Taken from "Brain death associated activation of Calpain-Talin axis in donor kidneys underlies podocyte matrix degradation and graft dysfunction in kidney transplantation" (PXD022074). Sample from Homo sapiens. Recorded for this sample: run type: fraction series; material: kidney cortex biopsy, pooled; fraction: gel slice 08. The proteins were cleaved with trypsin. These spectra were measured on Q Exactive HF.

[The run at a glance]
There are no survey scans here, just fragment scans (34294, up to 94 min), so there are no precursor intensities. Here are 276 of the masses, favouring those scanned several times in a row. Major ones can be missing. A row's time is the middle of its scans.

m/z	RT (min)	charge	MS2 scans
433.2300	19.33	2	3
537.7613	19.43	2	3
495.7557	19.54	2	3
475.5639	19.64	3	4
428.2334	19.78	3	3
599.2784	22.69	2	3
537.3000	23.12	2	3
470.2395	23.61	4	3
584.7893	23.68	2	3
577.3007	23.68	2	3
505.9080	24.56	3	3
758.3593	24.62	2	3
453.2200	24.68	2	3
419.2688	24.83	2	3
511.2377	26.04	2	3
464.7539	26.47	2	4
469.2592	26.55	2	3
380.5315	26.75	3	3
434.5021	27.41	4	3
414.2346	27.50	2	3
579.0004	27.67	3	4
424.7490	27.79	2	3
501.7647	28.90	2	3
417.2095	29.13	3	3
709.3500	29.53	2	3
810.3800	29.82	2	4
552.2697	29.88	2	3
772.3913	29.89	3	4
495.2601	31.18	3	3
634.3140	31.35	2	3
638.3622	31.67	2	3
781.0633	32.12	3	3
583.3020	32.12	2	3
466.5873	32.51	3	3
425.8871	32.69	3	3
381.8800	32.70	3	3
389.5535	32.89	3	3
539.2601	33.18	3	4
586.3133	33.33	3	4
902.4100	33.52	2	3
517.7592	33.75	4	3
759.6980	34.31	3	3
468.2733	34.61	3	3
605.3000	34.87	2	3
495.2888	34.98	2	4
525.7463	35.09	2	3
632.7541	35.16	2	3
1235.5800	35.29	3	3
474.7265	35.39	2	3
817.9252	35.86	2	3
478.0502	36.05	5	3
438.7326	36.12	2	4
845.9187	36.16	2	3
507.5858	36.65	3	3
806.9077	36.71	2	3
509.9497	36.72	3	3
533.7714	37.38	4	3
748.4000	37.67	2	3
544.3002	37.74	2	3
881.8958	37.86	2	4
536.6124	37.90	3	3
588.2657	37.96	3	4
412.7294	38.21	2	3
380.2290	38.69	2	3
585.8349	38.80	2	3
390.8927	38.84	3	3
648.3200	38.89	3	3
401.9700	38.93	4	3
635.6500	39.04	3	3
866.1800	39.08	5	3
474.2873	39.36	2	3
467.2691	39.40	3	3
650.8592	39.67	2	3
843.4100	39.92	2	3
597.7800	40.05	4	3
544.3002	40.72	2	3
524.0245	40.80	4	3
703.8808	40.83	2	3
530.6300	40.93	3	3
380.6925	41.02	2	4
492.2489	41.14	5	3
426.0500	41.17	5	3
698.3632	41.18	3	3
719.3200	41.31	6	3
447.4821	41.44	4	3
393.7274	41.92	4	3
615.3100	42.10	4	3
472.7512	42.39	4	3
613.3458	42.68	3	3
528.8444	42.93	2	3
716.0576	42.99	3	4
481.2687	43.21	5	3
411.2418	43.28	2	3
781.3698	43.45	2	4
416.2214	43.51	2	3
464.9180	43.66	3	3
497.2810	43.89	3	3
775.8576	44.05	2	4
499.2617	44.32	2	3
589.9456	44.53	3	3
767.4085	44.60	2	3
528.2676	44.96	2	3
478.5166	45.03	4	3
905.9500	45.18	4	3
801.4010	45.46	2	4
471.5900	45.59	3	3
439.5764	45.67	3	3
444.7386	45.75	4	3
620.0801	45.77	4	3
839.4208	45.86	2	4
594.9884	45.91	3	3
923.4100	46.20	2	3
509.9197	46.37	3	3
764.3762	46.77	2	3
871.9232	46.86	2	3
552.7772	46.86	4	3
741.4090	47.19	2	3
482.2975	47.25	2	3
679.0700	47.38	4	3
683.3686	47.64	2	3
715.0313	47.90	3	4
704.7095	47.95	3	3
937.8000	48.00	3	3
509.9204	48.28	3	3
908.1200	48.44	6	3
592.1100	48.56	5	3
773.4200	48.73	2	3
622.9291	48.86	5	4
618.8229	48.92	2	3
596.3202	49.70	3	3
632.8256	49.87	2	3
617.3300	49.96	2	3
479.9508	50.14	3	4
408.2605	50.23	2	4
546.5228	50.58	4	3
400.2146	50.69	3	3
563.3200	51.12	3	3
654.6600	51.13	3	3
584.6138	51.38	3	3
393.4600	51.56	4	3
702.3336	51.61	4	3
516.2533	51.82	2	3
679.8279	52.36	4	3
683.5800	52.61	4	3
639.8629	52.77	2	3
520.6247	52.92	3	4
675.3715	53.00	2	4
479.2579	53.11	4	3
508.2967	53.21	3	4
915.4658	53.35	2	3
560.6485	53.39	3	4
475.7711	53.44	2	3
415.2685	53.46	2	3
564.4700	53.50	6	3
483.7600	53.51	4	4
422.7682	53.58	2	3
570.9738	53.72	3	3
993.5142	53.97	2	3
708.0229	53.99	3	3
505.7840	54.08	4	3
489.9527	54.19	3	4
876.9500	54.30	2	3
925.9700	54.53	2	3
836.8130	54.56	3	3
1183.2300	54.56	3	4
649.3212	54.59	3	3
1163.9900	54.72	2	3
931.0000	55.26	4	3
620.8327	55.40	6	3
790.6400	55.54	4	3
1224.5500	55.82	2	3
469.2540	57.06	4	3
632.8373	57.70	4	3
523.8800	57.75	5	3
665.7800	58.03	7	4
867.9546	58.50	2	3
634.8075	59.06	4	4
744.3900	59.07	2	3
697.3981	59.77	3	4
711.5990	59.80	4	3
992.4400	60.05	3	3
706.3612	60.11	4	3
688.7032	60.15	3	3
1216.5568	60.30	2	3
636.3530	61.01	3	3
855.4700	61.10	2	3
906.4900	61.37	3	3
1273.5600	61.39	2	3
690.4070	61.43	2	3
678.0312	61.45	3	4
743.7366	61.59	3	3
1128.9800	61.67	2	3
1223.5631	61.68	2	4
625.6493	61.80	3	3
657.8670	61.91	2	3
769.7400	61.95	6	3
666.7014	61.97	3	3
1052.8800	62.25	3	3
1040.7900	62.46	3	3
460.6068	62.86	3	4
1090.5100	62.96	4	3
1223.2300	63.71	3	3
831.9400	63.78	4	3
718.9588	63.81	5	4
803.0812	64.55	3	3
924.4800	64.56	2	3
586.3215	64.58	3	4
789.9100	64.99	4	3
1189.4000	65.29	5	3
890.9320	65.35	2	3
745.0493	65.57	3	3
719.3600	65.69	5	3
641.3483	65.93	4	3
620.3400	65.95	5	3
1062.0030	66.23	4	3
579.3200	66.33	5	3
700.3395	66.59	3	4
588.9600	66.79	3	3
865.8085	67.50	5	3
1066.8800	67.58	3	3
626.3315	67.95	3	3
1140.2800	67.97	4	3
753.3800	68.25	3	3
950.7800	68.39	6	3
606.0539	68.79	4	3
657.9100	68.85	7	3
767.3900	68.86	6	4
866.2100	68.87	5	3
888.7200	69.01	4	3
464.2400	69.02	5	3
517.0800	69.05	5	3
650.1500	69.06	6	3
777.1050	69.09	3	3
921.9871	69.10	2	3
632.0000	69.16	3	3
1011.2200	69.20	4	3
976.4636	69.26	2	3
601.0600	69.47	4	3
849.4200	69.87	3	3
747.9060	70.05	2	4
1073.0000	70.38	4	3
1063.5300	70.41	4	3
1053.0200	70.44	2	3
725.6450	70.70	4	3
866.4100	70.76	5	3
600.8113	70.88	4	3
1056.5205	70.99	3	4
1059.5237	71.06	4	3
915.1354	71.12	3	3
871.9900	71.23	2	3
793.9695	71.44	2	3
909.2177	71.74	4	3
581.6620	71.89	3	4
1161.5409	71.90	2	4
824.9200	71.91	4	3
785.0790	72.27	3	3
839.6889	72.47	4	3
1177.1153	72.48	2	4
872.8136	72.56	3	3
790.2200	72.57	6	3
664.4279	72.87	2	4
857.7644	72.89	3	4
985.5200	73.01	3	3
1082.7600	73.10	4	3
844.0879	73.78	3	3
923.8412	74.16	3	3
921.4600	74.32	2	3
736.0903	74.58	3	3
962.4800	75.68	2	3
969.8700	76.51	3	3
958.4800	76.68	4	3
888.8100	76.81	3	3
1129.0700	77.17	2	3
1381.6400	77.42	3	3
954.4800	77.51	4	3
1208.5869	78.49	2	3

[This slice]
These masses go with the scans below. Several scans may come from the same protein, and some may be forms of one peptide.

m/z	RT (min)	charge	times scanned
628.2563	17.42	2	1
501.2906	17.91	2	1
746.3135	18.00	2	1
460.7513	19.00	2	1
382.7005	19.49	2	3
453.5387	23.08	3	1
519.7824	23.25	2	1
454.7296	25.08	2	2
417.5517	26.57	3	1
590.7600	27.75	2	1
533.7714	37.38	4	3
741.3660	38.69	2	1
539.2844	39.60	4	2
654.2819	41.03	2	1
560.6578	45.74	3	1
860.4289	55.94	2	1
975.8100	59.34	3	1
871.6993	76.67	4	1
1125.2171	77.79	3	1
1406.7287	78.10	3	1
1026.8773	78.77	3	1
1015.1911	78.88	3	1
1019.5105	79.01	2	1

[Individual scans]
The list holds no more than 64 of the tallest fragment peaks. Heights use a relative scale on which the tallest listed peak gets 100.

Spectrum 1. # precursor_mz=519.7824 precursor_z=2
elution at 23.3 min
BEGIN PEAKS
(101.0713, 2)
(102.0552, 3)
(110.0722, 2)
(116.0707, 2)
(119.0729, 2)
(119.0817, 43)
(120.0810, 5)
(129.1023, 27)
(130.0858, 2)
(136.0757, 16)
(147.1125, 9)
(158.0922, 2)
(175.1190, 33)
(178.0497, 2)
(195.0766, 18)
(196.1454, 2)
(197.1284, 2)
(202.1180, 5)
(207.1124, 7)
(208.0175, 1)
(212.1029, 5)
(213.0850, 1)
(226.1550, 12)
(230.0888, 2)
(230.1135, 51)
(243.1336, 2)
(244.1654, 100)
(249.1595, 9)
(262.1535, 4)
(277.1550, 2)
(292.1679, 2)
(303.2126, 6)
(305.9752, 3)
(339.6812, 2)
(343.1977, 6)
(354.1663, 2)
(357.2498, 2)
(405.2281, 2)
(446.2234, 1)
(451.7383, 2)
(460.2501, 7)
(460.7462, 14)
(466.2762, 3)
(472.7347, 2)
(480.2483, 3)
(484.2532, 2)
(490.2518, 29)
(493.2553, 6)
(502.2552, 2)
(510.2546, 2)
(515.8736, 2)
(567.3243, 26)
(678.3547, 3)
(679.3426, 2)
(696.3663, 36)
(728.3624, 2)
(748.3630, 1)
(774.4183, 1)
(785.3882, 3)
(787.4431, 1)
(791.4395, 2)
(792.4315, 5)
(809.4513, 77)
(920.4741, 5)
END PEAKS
What each peak is: imm. Q (101.0713) | imm. E (102.0552) | imm. Y (136.0757) | y1-NH3 (158.0922) | y1 (175.1190) | a2 (202.1180) | b2-H2O (212.1029) | b2-NH3 (213.0850) | b2 (230.1135) | internal-LE (243.1336) | internal-YK (292.1679) | y2 (303.2126) | y5-H2O++ (339.6812) | b3 (343.1977) | y6++ (405.2281) | y7-H2O++ (460.2501) | y7-NH3++ (460.7462) | y3 (466.2762) | y4 (567.3243) | y5-H2O (678.3547) | y5-NH3 (679.3426) | y5 (696.3663) | y6-H2O (791.4395) | y6-NH3 (792.4315) | y6 (809.4513) | y7-NH3 (920.4741)
Candidates:
1. TQLETYKR (99%)

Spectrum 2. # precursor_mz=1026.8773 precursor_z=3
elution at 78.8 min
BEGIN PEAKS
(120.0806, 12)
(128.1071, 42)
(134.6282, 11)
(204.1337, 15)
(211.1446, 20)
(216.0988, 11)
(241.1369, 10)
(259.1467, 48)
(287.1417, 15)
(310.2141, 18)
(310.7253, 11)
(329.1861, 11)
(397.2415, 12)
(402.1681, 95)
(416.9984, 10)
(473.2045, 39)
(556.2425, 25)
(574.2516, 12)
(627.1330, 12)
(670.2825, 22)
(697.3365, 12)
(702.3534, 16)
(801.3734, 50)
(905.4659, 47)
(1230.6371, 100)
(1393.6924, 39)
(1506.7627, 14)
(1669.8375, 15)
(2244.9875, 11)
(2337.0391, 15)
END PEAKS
What each peak is: imm. F (120.0806) | y2 (204.1337) | internal-PL (211.1446) | internal-TN (216.0988) | a2 (259.1467) | b2 (287.1417) | internal-LVSP (397.2415) | b3 (402.1681) | b4 (473.2045) | b5-H2O (556.2425) | b5 (574.2516) | b6-H2O (670.2825) | b7 (801.3734) | y8 (905.4659) | y11 (1230.6371) | y12 (1393.6924) | y13 (1506.7627) | y14 (1669.8375)
Candidates:
1. [Delta:H(2)C(2)]-IM[Oxidation]DATNILVSPLVYLYPDIPKEEAFGK (40%)

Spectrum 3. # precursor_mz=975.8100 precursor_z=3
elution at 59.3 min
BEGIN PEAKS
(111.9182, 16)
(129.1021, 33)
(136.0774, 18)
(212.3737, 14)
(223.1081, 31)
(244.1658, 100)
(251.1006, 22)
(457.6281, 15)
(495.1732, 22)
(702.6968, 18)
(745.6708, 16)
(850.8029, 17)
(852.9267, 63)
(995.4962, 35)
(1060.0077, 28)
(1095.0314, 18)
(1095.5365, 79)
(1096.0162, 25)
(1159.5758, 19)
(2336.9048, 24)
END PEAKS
What each peak is: y1-H2O (129.1021) | imm. Y (136.0774) | a2 (223.1081) | y2 (244.1658) | b2 (251.1006) | b4 (495.1732) | y15++ (852.9267) | y18++ (995.4962) | y19++ (1060.0077) | y20++ (1095.5365) | y21++ (1159.5758)
Candidates:
1. SYEDLKAELGN[Deamidated]SRDWSQITAEVTSPK (85%)

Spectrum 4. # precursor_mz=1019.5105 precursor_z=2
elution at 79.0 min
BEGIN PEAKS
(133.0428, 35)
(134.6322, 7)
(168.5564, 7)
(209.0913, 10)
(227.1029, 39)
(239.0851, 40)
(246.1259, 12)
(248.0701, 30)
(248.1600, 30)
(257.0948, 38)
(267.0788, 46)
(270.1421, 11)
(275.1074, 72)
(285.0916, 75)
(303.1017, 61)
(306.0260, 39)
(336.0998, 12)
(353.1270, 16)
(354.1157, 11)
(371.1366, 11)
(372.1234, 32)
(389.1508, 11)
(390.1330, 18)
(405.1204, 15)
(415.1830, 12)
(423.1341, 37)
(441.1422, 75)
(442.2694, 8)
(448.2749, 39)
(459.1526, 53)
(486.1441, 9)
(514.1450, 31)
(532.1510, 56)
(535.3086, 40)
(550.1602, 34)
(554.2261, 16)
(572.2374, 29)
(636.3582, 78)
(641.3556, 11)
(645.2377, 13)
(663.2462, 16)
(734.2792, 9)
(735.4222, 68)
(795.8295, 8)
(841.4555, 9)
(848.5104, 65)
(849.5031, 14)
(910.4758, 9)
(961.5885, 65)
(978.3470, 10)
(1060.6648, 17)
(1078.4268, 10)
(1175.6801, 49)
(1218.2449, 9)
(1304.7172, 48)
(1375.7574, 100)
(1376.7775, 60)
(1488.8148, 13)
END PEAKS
What each peak is: imm. C(cam) (133.0428) | internal-SC[Carbamidomethyl] (248.0701) | y2 (248.1600) | a2 (275.1074) | b2-H2O (285.0916) | b2 (303.1017) | b3-H2O (372.1234) | b3 (390.1330) | internal-AEDV (415.1830) | y4 (448.2749) | b4-H2O (532.1510) | y5 (535.3086) | b4 (550.1602) | y6 (636.3582) | b5-H2O (645.2377) | b5 (663.2462) | b6 (734.2792) | y7 (735.4222) | y8 (848.5104) | y9 (961.5885) | b8 (978.3470) | y10 (1060.6648) | y11 (1175.6801) | y12 (1304.7172) | y13 (1375.7574)
Candidates:
1. [Delta:H(2)C(2)]-EM[Oxidation]SC[Carbamidomethyl]IAEDVIIVTSSLTK (90%)

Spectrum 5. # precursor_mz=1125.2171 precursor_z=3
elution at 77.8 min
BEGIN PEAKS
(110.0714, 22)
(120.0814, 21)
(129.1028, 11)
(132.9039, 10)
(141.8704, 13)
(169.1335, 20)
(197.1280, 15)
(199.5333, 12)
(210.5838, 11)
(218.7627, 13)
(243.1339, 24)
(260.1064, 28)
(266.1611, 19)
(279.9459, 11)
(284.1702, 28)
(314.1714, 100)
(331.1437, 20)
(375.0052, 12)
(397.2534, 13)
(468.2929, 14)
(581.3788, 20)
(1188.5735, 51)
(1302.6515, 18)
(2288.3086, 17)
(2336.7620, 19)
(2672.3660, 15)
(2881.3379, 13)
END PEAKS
What each peak is: imm. H (110.0714) | imm. F (120.0814) | y1-H2O (129.1028) | internal-VP-CO (169.1335) | internal-VP (197.1280) | b2 (243.1339) | internal-MQ (260.1064) | y2-H2O (266.1611) | y2 (284.1702) | b3 (314.1714) | internal-AMQ (331.1437) | y3 (397.2534) | y4 (468.2929) | y5 (581.3788)
Candidates:
1. IEAMQMVPVPSSTFGSFFDGDC[Carbamidomethyl]YIILAIHK (60%)

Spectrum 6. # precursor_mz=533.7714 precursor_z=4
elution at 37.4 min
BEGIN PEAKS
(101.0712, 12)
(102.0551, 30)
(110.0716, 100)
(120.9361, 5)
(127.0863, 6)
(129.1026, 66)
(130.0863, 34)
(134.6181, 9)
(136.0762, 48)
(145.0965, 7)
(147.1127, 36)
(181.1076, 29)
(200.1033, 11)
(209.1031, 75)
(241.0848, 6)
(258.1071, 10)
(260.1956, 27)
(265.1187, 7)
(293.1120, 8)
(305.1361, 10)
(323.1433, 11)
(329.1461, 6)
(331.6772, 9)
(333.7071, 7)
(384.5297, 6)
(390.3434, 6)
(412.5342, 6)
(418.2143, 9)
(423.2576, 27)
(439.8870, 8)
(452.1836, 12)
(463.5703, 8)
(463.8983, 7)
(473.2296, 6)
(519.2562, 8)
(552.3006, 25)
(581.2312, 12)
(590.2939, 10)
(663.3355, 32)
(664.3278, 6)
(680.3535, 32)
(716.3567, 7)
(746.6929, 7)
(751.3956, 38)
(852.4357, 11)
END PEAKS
What each peak is: imm. Q (101.0712) | imm. E (102.0551) | imm. H (110.0716) | y1-H2O (129.1026) | y1-NH3 (130.0863) | imm. Y (136.0762) | y1 (147.1127) | a2 (181.1076) | internal-AQ (200.1033) | b2 (209.1031) | internal-QE (258.1071) | y2 (260.1956) | internal-EY-CO (265.1187) | internal-EY (293.1120) | b3-H2O (305.1361) | b3 (323.1433) | internal-AQE (329.1461) | y5-H2O++ (331.6772) | y7-NH3++ (418.2143) | y3 (423.2576) | b4 (452.1836) | b9++ (519.2562) | y4 (552.3006) | b5 (581.2312) | b11++ (590.2939) | y5-NH3 (663.3355) | y5 (680.3535) | y6 (751.3956) | y7 (852.4357)
Candidates:
1. HANEEEKKAAATTAQEYLK (99%)

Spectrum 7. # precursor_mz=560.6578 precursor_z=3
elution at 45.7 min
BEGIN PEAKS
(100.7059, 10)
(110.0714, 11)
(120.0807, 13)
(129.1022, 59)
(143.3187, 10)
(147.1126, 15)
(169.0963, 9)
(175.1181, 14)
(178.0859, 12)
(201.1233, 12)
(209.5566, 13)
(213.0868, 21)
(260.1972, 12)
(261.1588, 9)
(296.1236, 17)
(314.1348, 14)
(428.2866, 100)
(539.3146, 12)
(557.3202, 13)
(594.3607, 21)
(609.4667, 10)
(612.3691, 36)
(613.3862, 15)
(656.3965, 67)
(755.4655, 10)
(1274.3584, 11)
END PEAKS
What each peak is: y1-H2O (129.1022) | y1 (147.1126) | internal-PA (169.0963) | internal-TV (201.1233) | internal-PD (213.0868) | y2 (260.1972) | internal-PDT-H2O (296.1236) | internal-PDT (314.1348) | y4 (428.2866) | y5-H2O (539.3146) | b6-H2O (594.3607) | b6 (612.3691) | y6 (656.3965) | y7 (755.4655)
Candidates:
1. ELKAAVPDTVVEPALK (90%)

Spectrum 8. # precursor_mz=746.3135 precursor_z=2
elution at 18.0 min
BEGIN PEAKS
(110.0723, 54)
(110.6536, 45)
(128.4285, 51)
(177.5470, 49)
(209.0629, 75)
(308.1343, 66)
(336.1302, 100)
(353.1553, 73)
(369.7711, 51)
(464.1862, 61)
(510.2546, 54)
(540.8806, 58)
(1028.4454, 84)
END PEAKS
What each peak is: imm. H (110.0723) | a3 (308.1343) | b3 (336.1302) | internal-SHQ (353.1553) | b4 (464.1862) | y9 (1028.4454)
Candidates:
1. [Gln->pyro-Glu]-QSHQDEETGHGQR (60%)

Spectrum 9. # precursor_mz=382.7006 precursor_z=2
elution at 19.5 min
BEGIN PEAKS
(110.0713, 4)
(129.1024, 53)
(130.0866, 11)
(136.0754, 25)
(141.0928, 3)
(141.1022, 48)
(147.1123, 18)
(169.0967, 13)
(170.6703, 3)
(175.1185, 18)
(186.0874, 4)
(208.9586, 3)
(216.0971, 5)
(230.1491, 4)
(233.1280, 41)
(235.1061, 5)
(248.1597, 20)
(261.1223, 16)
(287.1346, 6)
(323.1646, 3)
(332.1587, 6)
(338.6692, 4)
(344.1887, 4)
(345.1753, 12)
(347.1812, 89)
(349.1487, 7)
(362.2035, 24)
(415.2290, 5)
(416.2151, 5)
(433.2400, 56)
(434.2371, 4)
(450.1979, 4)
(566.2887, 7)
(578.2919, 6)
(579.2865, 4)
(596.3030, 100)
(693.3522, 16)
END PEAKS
What each peak is: y1-H2O (129.1024) | y1-NH3 (130.0866) | imm. Y (136.0754) | a2 (141.1022) | y1 (147.1123) | b2 (169.0967) | internal-AN (186.0874) | internal-NT (216.0971) | y2-H2O (230.1491) | internal-PY-CO (233.1280) | internal-YA (235.1061) | y2 (248.1597) | internal-PY (261.1223) | internal-ANT (287.1346) | b3 (332.1587) | y6-NH3++ (338.6692) | y3-H2O (344.1887) | y3-NH3 (345.1753) | y6++ (347.1812) | internal-YAN (349.1487) | y3 (362.2035) | y4-H2O (415.2290) | y4-NH3 (416.2151) | y4 (433.2400) | internal-YANT (450.1979) | y5-H2O (578.2919) | y5 (596.3030) | y6 (693.3522)
Candidates:
1. APYANTK (99%)

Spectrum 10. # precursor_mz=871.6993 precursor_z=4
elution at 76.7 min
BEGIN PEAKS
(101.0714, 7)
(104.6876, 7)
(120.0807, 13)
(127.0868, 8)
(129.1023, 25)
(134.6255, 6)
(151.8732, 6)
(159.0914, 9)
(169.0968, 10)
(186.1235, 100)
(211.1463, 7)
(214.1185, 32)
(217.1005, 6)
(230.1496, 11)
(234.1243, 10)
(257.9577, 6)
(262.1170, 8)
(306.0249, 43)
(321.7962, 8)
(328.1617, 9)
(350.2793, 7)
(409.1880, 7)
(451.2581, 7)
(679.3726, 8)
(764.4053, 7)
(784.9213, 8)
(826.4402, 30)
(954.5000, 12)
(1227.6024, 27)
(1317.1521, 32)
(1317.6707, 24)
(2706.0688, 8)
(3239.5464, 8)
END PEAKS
What each peak is: imm. Q (101.0714) | imm. F (120.0807) | imm. W (159.0914) | a2 (186.1235) | b2 (214.1185) | internal-TK (230.1496) | internal-NF-CO (234.1243) | internal-NF (262.1170) | b3 (328.1617) | internal-NFF (409.1880) | y6 (679.3726) | y7 (826.4402) | y8 (954.5000) | y10 (1227.6024)
Candidates:
1. NVNFFTKPPIGTWDQVAEVLSWQFSSTTKR (90%)

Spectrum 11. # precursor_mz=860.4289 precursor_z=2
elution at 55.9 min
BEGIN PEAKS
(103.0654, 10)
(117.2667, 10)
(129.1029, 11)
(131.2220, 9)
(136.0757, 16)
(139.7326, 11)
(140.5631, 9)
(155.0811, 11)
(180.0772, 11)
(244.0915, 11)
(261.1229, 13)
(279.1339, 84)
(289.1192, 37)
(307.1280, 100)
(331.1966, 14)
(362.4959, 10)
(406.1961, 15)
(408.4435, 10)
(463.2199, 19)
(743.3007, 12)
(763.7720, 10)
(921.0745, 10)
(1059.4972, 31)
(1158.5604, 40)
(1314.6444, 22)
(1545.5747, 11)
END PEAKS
What each peak is: y1-H2O (129.1029) | imm. Y (136.0757) | internal-EN (244.0915) | a2 (279.1339) | b2-H2O (289.1192) | b2 (307.1280) | y3 (331.1966) | b3 (406.1961) | b4 (463.2199) | y10 (1059.4972) | y11 (1158.5604) | y13 (1314.6444)
Candidates:
1. [Acetyl]-TYVGVVDGENELASPK (40%)

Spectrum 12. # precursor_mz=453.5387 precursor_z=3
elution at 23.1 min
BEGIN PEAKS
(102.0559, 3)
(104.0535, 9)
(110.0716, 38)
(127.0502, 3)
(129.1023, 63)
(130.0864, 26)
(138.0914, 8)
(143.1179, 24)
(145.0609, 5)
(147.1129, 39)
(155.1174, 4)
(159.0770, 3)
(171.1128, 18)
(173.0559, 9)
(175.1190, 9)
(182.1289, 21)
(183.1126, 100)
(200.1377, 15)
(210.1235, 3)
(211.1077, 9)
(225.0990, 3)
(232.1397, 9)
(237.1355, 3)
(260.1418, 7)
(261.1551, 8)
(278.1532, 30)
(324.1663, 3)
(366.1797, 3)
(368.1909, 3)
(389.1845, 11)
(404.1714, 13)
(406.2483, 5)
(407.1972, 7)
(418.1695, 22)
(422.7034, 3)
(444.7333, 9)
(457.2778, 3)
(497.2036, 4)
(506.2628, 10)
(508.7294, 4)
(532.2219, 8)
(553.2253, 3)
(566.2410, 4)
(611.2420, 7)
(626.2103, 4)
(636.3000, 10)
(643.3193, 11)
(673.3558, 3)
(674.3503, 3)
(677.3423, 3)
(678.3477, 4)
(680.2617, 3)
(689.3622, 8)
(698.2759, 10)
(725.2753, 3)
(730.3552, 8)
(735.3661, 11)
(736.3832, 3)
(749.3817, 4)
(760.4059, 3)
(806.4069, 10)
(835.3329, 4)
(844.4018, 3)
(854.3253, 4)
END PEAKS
What each peak is: imm. E (102.0559) | imm. M (104.0535) | imm. H (110.0716) | y1-H2O (129.1023) | y1-NH3 (130.0864) | internal-DG-CO (145.0609) | y1 (147.1129) | internal-DG (173.0559) | a2 (200.1377) | b2-H2O (210.1235) | b2-NH3 (211.1077) | internal-SH (225.0990) | internal-HV (237.1355) | y2-H2O (260.1418) | y2 (278.1532) | internal-SHV (324.1663) | internal-HVE (366.1797) | y3-H2O (389.1845) | y3 (407.1972) | b8-H2O++ (418.1695) | y7++ (422.7034) | b5-H2O (497.2036) | y4 (506.2628) | y9++ (508.7294) | b10-H2O++ (532.2219) | y10++ (566.2410) | b6-H2O (611.2420) | y5 (643.3193) | b7-H2O (698.2759) | y6 (730.3552) | b8-H2O (835.3329) | y7 (844.4018)
Candidates:
1. QVDGDNSHVEMK (99%)

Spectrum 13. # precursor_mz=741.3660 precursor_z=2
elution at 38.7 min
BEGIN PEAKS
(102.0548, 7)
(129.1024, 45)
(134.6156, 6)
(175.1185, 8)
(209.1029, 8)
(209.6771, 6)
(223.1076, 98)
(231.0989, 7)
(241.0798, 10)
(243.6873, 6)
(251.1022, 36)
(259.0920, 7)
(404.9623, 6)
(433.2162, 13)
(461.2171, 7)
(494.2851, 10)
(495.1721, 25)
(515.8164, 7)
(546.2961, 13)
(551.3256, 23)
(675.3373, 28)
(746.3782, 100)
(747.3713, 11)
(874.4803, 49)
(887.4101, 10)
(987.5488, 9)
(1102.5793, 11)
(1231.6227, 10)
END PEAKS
What each peak is: imm. E (102.0548) | y1 (175.1185) | a2 (223.1076) | b2 (251.1022) | y4 (433.2162) | y9++ (494.2851) | b4 (495.1721) | y5 (546.2961) | y6 (675.3373) | y7 (746.3782) | y8 (874.4803) | y9 (987.5488) | y10 (1102.5793) | y11 (1231.6227)
Candidates:
1. SYEDLKAELGNSR (99%)

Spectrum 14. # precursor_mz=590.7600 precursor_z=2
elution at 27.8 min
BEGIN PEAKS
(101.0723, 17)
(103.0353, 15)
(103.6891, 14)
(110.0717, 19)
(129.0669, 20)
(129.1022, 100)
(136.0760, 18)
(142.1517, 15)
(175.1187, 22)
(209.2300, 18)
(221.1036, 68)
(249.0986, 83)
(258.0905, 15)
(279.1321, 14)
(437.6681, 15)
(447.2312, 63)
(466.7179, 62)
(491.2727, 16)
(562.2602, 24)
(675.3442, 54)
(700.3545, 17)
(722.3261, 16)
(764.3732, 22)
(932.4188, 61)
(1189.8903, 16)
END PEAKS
What each peak is: imm. Q (101.0723) | imm. H (110.0717) | internal-AG (129.0669) | y1 (175.1187) | a2 (221.1036) | b2 (249.0986) | internal-PC[Carbamidomethyl] (258.0905) | y5 (447.2312) | y9++ (466.7179) | y6 (562.2602) | y7 (675.3442) | y9 (932.4188)
Candidates:
1. [Gln->pyro-Glu]-QHPC[Carbamidomethyl]LDGSAGR (99%)

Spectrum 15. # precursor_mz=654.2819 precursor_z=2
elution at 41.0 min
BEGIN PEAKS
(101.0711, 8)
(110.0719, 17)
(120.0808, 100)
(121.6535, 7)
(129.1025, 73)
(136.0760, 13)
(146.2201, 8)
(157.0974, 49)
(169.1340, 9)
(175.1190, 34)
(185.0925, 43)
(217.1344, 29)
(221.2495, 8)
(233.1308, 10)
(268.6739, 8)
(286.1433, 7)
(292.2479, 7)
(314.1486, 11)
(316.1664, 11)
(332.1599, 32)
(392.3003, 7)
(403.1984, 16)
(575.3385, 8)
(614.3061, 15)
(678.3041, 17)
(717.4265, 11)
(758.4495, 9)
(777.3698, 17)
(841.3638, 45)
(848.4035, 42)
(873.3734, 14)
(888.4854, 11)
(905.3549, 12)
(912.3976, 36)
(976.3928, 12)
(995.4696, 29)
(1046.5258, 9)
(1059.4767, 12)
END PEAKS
What each peak is: imm. F (120.0808) | imm. Y (136.0760) | a2 (157.0974) | y1 (175.1190) | b2 (185.0925) | b3-H2O (314.1486) | internal-PFA (316.1664) | b3 (332.1599) | b4 (403.1984) | y5-CH4SO (678.3041) | y6-CH4SO (841.3638) | y6 (905.3549) | y7 (976.3928) | y8-CH4SO (1059.4767)
Candidates:
1. SPFAYC[Carbamidomethyl]M[Oxidation]M[Oxidation]IR (90%)

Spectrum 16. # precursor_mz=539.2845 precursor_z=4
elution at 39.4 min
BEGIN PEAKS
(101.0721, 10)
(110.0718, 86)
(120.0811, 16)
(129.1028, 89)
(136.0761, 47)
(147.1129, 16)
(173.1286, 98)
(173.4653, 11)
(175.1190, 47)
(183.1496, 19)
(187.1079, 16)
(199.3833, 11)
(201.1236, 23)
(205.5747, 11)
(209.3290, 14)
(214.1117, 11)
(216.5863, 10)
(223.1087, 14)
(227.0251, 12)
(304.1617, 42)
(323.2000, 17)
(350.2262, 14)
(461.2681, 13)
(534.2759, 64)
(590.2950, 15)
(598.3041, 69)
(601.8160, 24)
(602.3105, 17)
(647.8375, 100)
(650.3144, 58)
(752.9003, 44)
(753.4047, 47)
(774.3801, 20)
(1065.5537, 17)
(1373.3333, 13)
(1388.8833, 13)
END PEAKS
What each peak is: imm. Q (101.0721) | imm. H (110.0718) | imm. Y (136.0761) | y1 (175.1190) | b2 (187.1079) | y2 (304.1617) | y8++ (534.2759) | y9++ (598.3041) | y10++ (647.8375) | b6 (650.3144) | y12++ (752.9003) | y12++ isotope (753.4047) | y6 (774.3801)
Candidates:
1. VSYKGDPIVQHRPMLEER (99%)

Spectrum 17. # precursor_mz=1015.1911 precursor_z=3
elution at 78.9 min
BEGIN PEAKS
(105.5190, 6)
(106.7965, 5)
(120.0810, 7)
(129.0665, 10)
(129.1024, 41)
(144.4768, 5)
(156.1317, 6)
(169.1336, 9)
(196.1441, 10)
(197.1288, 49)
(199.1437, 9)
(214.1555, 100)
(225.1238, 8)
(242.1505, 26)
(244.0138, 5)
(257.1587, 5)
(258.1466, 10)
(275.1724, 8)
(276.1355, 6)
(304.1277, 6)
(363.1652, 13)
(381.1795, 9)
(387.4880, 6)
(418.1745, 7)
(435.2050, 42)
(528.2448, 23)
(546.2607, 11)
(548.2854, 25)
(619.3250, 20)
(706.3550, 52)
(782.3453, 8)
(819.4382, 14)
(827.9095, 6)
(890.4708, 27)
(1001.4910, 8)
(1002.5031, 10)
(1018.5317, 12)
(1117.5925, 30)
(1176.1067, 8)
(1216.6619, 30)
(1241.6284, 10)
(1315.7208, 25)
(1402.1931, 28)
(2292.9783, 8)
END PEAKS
What each peak is: imm. F (120.0810) | y1-H2O (129.1024) | internal-VV (199.1437) | a2 (214.1555) | b2-NH3 (225.1238) | b2 (242.1505) | y2-H2O (257.1587) | y2-NH3 (258.1466) | y2 (275.1724) | y3-NH3 (418.1745) | y3 (435.2050) | b5-NH3 (546.2607) | y4 (548.2854) | y5 (619.3250) | y6 (706.3550) | y7 (819.4382) | y8 (890.4708) | y9-NH3 (1001.4910) | y9-NH3 isotope (1002.5031) | y9 (1018.5317) | y10 (1117.5925) | y11 (1216.6619) | y12 (1315.7208)
Candidates:
1. QISSFMSEISDEFKVVVVQAISALC[Carbamidomethyl]QK (90%)

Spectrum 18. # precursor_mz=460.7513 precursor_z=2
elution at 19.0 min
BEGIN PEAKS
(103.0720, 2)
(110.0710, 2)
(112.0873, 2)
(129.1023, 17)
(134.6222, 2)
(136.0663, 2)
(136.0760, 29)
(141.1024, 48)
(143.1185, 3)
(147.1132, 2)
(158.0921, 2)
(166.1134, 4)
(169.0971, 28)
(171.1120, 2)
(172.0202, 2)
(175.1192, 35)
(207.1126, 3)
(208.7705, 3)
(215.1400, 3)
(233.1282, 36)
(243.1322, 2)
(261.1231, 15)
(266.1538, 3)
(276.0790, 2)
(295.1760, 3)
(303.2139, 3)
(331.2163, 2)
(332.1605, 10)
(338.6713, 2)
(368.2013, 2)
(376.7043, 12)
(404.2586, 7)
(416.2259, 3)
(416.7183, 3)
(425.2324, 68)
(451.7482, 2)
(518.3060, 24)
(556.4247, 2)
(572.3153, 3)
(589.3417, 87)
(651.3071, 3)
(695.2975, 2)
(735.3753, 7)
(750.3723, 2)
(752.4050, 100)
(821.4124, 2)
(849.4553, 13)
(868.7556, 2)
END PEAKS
Against scan 9, this peptide measures about 156.10 Da heavier. Recurring here: that scan's b2 and b3. Moved by the same mass: that scan's y1 to 303.2139 (y2 here), y2 to 404.2586 (y3 here), y3 to 518.3060 (y4 here), y4 to 589.3417 (y5 here), y5 to 752.4050 (y6 here).
What each peak is: imm. R-NH3 (112.0873) | imm. Y (136.0760) | a2 (141.1024) | y1-NH3 (158.0921) | b2 (169.0971) | y1 (175.1192) | internal-PY-CO (233.1282) | internal-PY (261.1231) | y5++ (295.1760) | y2 (303.2139) | b3 (332.1605) | y6++ (376.7043) | y3 (404.2586) | y7-H2O++ (416.2259) | y7-NH3++ (416.7183) | y7++ (425.2324) | precursor-H2O++ (451.7482) | y4 (518.3060) | y5-NH3 (572.3153) | y5 (589.3417) | y6-NH3 (735.3753) | y6 (752.4050) | y7 (849.4553)
Candidates:
1. APYANTKR (99%)

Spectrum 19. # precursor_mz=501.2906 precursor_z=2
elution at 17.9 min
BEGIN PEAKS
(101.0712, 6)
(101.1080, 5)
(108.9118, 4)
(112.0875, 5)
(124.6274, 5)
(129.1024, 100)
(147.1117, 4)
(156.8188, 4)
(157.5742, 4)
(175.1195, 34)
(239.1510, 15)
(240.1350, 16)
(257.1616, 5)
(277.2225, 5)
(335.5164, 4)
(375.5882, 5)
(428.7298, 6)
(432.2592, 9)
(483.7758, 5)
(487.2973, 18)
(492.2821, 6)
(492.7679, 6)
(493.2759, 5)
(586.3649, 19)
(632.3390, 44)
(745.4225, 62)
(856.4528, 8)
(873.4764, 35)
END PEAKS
What each peak is: imm. Q (101.0712) | a1 (101.1080) | imm. R-NH3 (112.0875) | y1 (175.1195) | b2-H2O (239.1510) | b2-NH3 (240.1350) | b2 (257.1616) | y7-NH3++ (428.7298) | y3 (432.2592) | precursor-H2O++ (492.2821) | y5 (632.3390) | y6 (745.4225) | y7-NH3 (856.4528) | y7 (873.4764)
Candidates:
1. KQLAEKER (99%)

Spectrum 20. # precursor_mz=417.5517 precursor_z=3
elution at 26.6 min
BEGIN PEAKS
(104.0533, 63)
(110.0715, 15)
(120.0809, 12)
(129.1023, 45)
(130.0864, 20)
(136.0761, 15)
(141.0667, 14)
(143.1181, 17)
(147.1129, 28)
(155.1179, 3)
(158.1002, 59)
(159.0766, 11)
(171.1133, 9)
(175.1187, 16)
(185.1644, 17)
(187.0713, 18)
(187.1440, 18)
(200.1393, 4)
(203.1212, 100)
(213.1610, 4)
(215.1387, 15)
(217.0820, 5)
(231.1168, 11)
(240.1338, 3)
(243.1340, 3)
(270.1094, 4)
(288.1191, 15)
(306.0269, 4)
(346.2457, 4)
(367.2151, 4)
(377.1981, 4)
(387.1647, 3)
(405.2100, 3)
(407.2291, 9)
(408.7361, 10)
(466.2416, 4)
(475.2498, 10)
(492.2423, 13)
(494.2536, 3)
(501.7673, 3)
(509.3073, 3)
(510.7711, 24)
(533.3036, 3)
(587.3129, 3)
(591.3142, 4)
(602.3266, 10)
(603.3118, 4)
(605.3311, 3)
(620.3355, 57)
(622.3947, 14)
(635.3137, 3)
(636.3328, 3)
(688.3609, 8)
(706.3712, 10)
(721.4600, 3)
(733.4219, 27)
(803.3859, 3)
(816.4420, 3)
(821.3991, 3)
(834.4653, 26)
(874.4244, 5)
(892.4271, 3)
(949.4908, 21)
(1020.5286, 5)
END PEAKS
What each peak is: imm. M (104.0533) | y1-H2O (129.1023) | y1-NH3 (130.0864) | internal-VA-CO (143.1181) | y1 (147.1129) | internal-AD-CO (159.0766) | internal-VA (171.1133) | internal-AD (187.0713) | internal-TI-CO (187.1440) | a2 (203.1212) | internal-TI (215.1387) | internal-DT (217.0820) | b2 (231.1168) | internal-ADT-H2O (270.1094) | internal-ADT (288.1191) | y6++ (367.2151) | y3 (377.1981) | y7-H2O++ (408.7361) | y8-H2O++ (466.2416) | y8++ (475.2498) | y9-H2O++ (501.7673) | y9++ (510.7711) | y4 (533.3036) | y5-H2O (602.3266) | y5-NH3 (603.3118) | y5 (620.3355) | y6 (733.4219) | y7-H2O (816.4420) | y7 (834.4653) | y8 (949.4908) | y9 (1020.5286)
Candidates:
1. MVADTISRTEK (99%)

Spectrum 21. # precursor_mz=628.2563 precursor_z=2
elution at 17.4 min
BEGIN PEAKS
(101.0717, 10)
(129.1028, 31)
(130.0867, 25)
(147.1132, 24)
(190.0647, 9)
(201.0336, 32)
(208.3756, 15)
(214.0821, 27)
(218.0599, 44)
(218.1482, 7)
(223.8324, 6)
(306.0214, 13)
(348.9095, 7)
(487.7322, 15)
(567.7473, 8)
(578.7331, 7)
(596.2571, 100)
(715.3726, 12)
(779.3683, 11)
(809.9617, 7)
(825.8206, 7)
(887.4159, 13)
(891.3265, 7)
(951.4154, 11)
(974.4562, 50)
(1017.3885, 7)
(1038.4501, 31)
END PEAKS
What each peak is: y1-H2O (129.1028) | y1-NH3 (130.0867) | y1 (147.1132) | a2 (190.0647) | b2 (218.0599) | y2 (218.1482) | precursor-CH4SO++ (596.2571) | y6-CH4SO (715.3726) | y6 (779.3683) | y8-CH4SO (887.4159) | b8 (891.3265) | y8 (951.4154) | y9-CH4SO (974.4562) | y9 (1038.4501)
Candidates:
1. GC[Carbamidomethyl]SGDEREM[Oxidation]AK (99%)

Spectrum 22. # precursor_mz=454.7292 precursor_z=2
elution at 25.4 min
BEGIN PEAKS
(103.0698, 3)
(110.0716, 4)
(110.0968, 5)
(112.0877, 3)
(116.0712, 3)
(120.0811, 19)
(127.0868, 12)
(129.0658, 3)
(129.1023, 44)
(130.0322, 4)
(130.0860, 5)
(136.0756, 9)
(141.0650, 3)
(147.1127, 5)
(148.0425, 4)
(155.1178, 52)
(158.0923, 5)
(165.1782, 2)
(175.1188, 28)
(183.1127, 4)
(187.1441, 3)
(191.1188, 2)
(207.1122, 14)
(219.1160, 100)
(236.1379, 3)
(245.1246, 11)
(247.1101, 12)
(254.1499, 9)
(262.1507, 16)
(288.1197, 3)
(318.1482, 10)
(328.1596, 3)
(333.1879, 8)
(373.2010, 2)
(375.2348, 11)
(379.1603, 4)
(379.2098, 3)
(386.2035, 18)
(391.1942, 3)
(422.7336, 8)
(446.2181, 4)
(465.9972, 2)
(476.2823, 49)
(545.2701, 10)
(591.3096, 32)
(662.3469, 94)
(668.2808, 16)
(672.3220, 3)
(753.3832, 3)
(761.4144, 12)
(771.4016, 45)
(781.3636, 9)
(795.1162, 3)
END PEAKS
What each peak is: imm. R-NH3 (112.0877) | y1-NH3 (158.0923) | y1 (175.1188) | b2-CH4SO (183.1127) | a2 (219.1160) | y2-NH3 (245.1246) | b2 (247.1101) | b3-CH4SO (254.1499) | y2 (262.1507) | internal-ADT (288.1197) | b3 (318.1482) | y3 (375.2348) | precursor-NH3++ (446.2181) | y4 (476.2823) | y5 (591.3096) | y6 (662.3469) | y7 (761.4144)
Candidates:
1. M[Oxidation]VADTISR (99%)

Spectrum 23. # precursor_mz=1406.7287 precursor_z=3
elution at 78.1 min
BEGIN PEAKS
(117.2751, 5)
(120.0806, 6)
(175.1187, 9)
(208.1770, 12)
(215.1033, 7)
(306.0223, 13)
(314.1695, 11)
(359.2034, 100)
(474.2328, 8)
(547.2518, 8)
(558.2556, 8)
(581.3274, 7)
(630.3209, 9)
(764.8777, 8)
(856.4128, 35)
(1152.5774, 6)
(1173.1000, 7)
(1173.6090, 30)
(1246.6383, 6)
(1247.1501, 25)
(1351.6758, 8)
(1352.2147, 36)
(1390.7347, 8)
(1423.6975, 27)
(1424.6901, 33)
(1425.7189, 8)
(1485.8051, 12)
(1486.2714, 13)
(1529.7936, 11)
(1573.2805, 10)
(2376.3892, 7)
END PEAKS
What each peak is: imm. F (120.0806) | y1 (175.1187) | b2 (215.1033) | b3 (314.1695) | y3 (359.2034) | y4 (474.2328) | b5-NH3 (558.2556) | internal-PLEQL (581.3274) | y6 (630.3209) | y8 (856.4128) | y21++ (1173.6090) | y22++ (1247.1501) | y24++ (1352.2147) | y13 (1423.6975) | y13 isotope (1424.6901) | y27++ (1485.8051)
Candidates:
1. VDVFNANSNLSSGPLPIFPLEQLVN[Deamidated]KPVEELPEGVDPSR (70%)
2. VDVFNANSNLSSGPLPIFPLEQ[Deamidated]LVNKPVEELPEGVDPSR (15%)

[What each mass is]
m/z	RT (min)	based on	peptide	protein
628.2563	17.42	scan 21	GC[Carbamidomethyl]SGDEREM[Oxidation]AK	VIL1
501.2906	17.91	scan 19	KQLAEKER	HOOK1
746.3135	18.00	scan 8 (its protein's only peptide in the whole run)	[Gln->pyro-Glu]-QSHQDEETGHGQR (uncertain)	HRC, if the peptide is right (rests on one peptide)
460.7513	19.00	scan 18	APYANTKR	VIL1
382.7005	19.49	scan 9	APYANTK	VIL1
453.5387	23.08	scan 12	QVDGDNSHVEMK	TFRC
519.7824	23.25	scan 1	TQLETYKR	HOOK1
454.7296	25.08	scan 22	M[Oxidation]VADTISR	VIL1
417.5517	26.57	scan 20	MVADTISRTEK	VIL1
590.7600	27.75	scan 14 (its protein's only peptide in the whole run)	[Gln->pyro-Glu]-QHPC[Carbamidomethyl]LDGSAGR	SLC6A12 (rests on one peptide)
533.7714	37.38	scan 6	HANEEEKKAAATTAQEYLK	VIL1
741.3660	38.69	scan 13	SYEDLKAELGNSR	VIL1
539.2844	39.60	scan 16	VSYKGDPIVQHRPMLEER	STAT3
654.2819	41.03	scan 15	SPFAYC[Carbamidomethyl]M[Oxidation]M[Oxidation]IR	COPG1
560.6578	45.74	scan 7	ELKAAVPDTVVEPALK	VIL1
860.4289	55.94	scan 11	[Acetyl]-TYVGVVDGENELASPK (only a guess)	VIL1, if the peptide is right
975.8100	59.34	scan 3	SYEDLKAELGN[Deamidated]SRDWSQITAEVTSPK	VIL1
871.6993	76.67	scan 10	NVNFFTKPPIGTWDQVAEVLSWQFSSTTKR	STAT3
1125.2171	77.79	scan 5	IEAMQMVPVPSSTFGSFFDGDC[Carbamidomethyl]YIILAIHK (uncertain)	VIL1, if the peptide is right
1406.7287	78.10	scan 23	VDVFNANSNLSSGPLPIFPLEQLVN[Deamidated]KPVEELPEGVDPSR (site uncertain)	VIL1
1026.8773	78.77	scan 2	[Delta:H(2)C(2)]-IM[Oxidation]DATNILVSPLVYLYPDIPKEEAFGK (only a guess)	STAT3, if the peptide is right
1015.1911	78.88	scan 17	QISSFMSEISDEFKVVVVQAISALC[Carbamidomethyl]QK	COPG1
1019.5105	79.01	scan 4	[Delta:H(2)C(2)]-EM[Oxidation]SC[Carbamidomethyl]IAEDVIIVTSSLTK	COPG1

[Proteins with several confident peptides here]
- Scans 1 and 19: 2 peptides of Protein Hook homolog 1 (HOOK1, Q9UJC3). These scans cover residues 369-376 and 636-643 of its 728 residues.
- Scans 3, 6, 7, 9, 13, 18, 20, 21, 22 and 23: 10 peptides of Villin-1 (VIL1, P09327). These scans cover residues 235-250, 561-582, 602-609, 665-683 and 724-788 of its 827 residues. Scans 5 and 11 may belong here too.
- Scans 4, 15 and 17: 3 peptides of Coatomer subunit gamma-1 (COPG1, Q9Y678). These scans cover residues 94-111, 225-234 and 363-389 of its 874 residues.
- Scans 10 and 16: 2 peptides of Signal transducer and activator of transcription 3 (STAT3, P40763). These scans cover residues 291-308 and 489-518 of its 770 residues. Scan 2 may belong here too.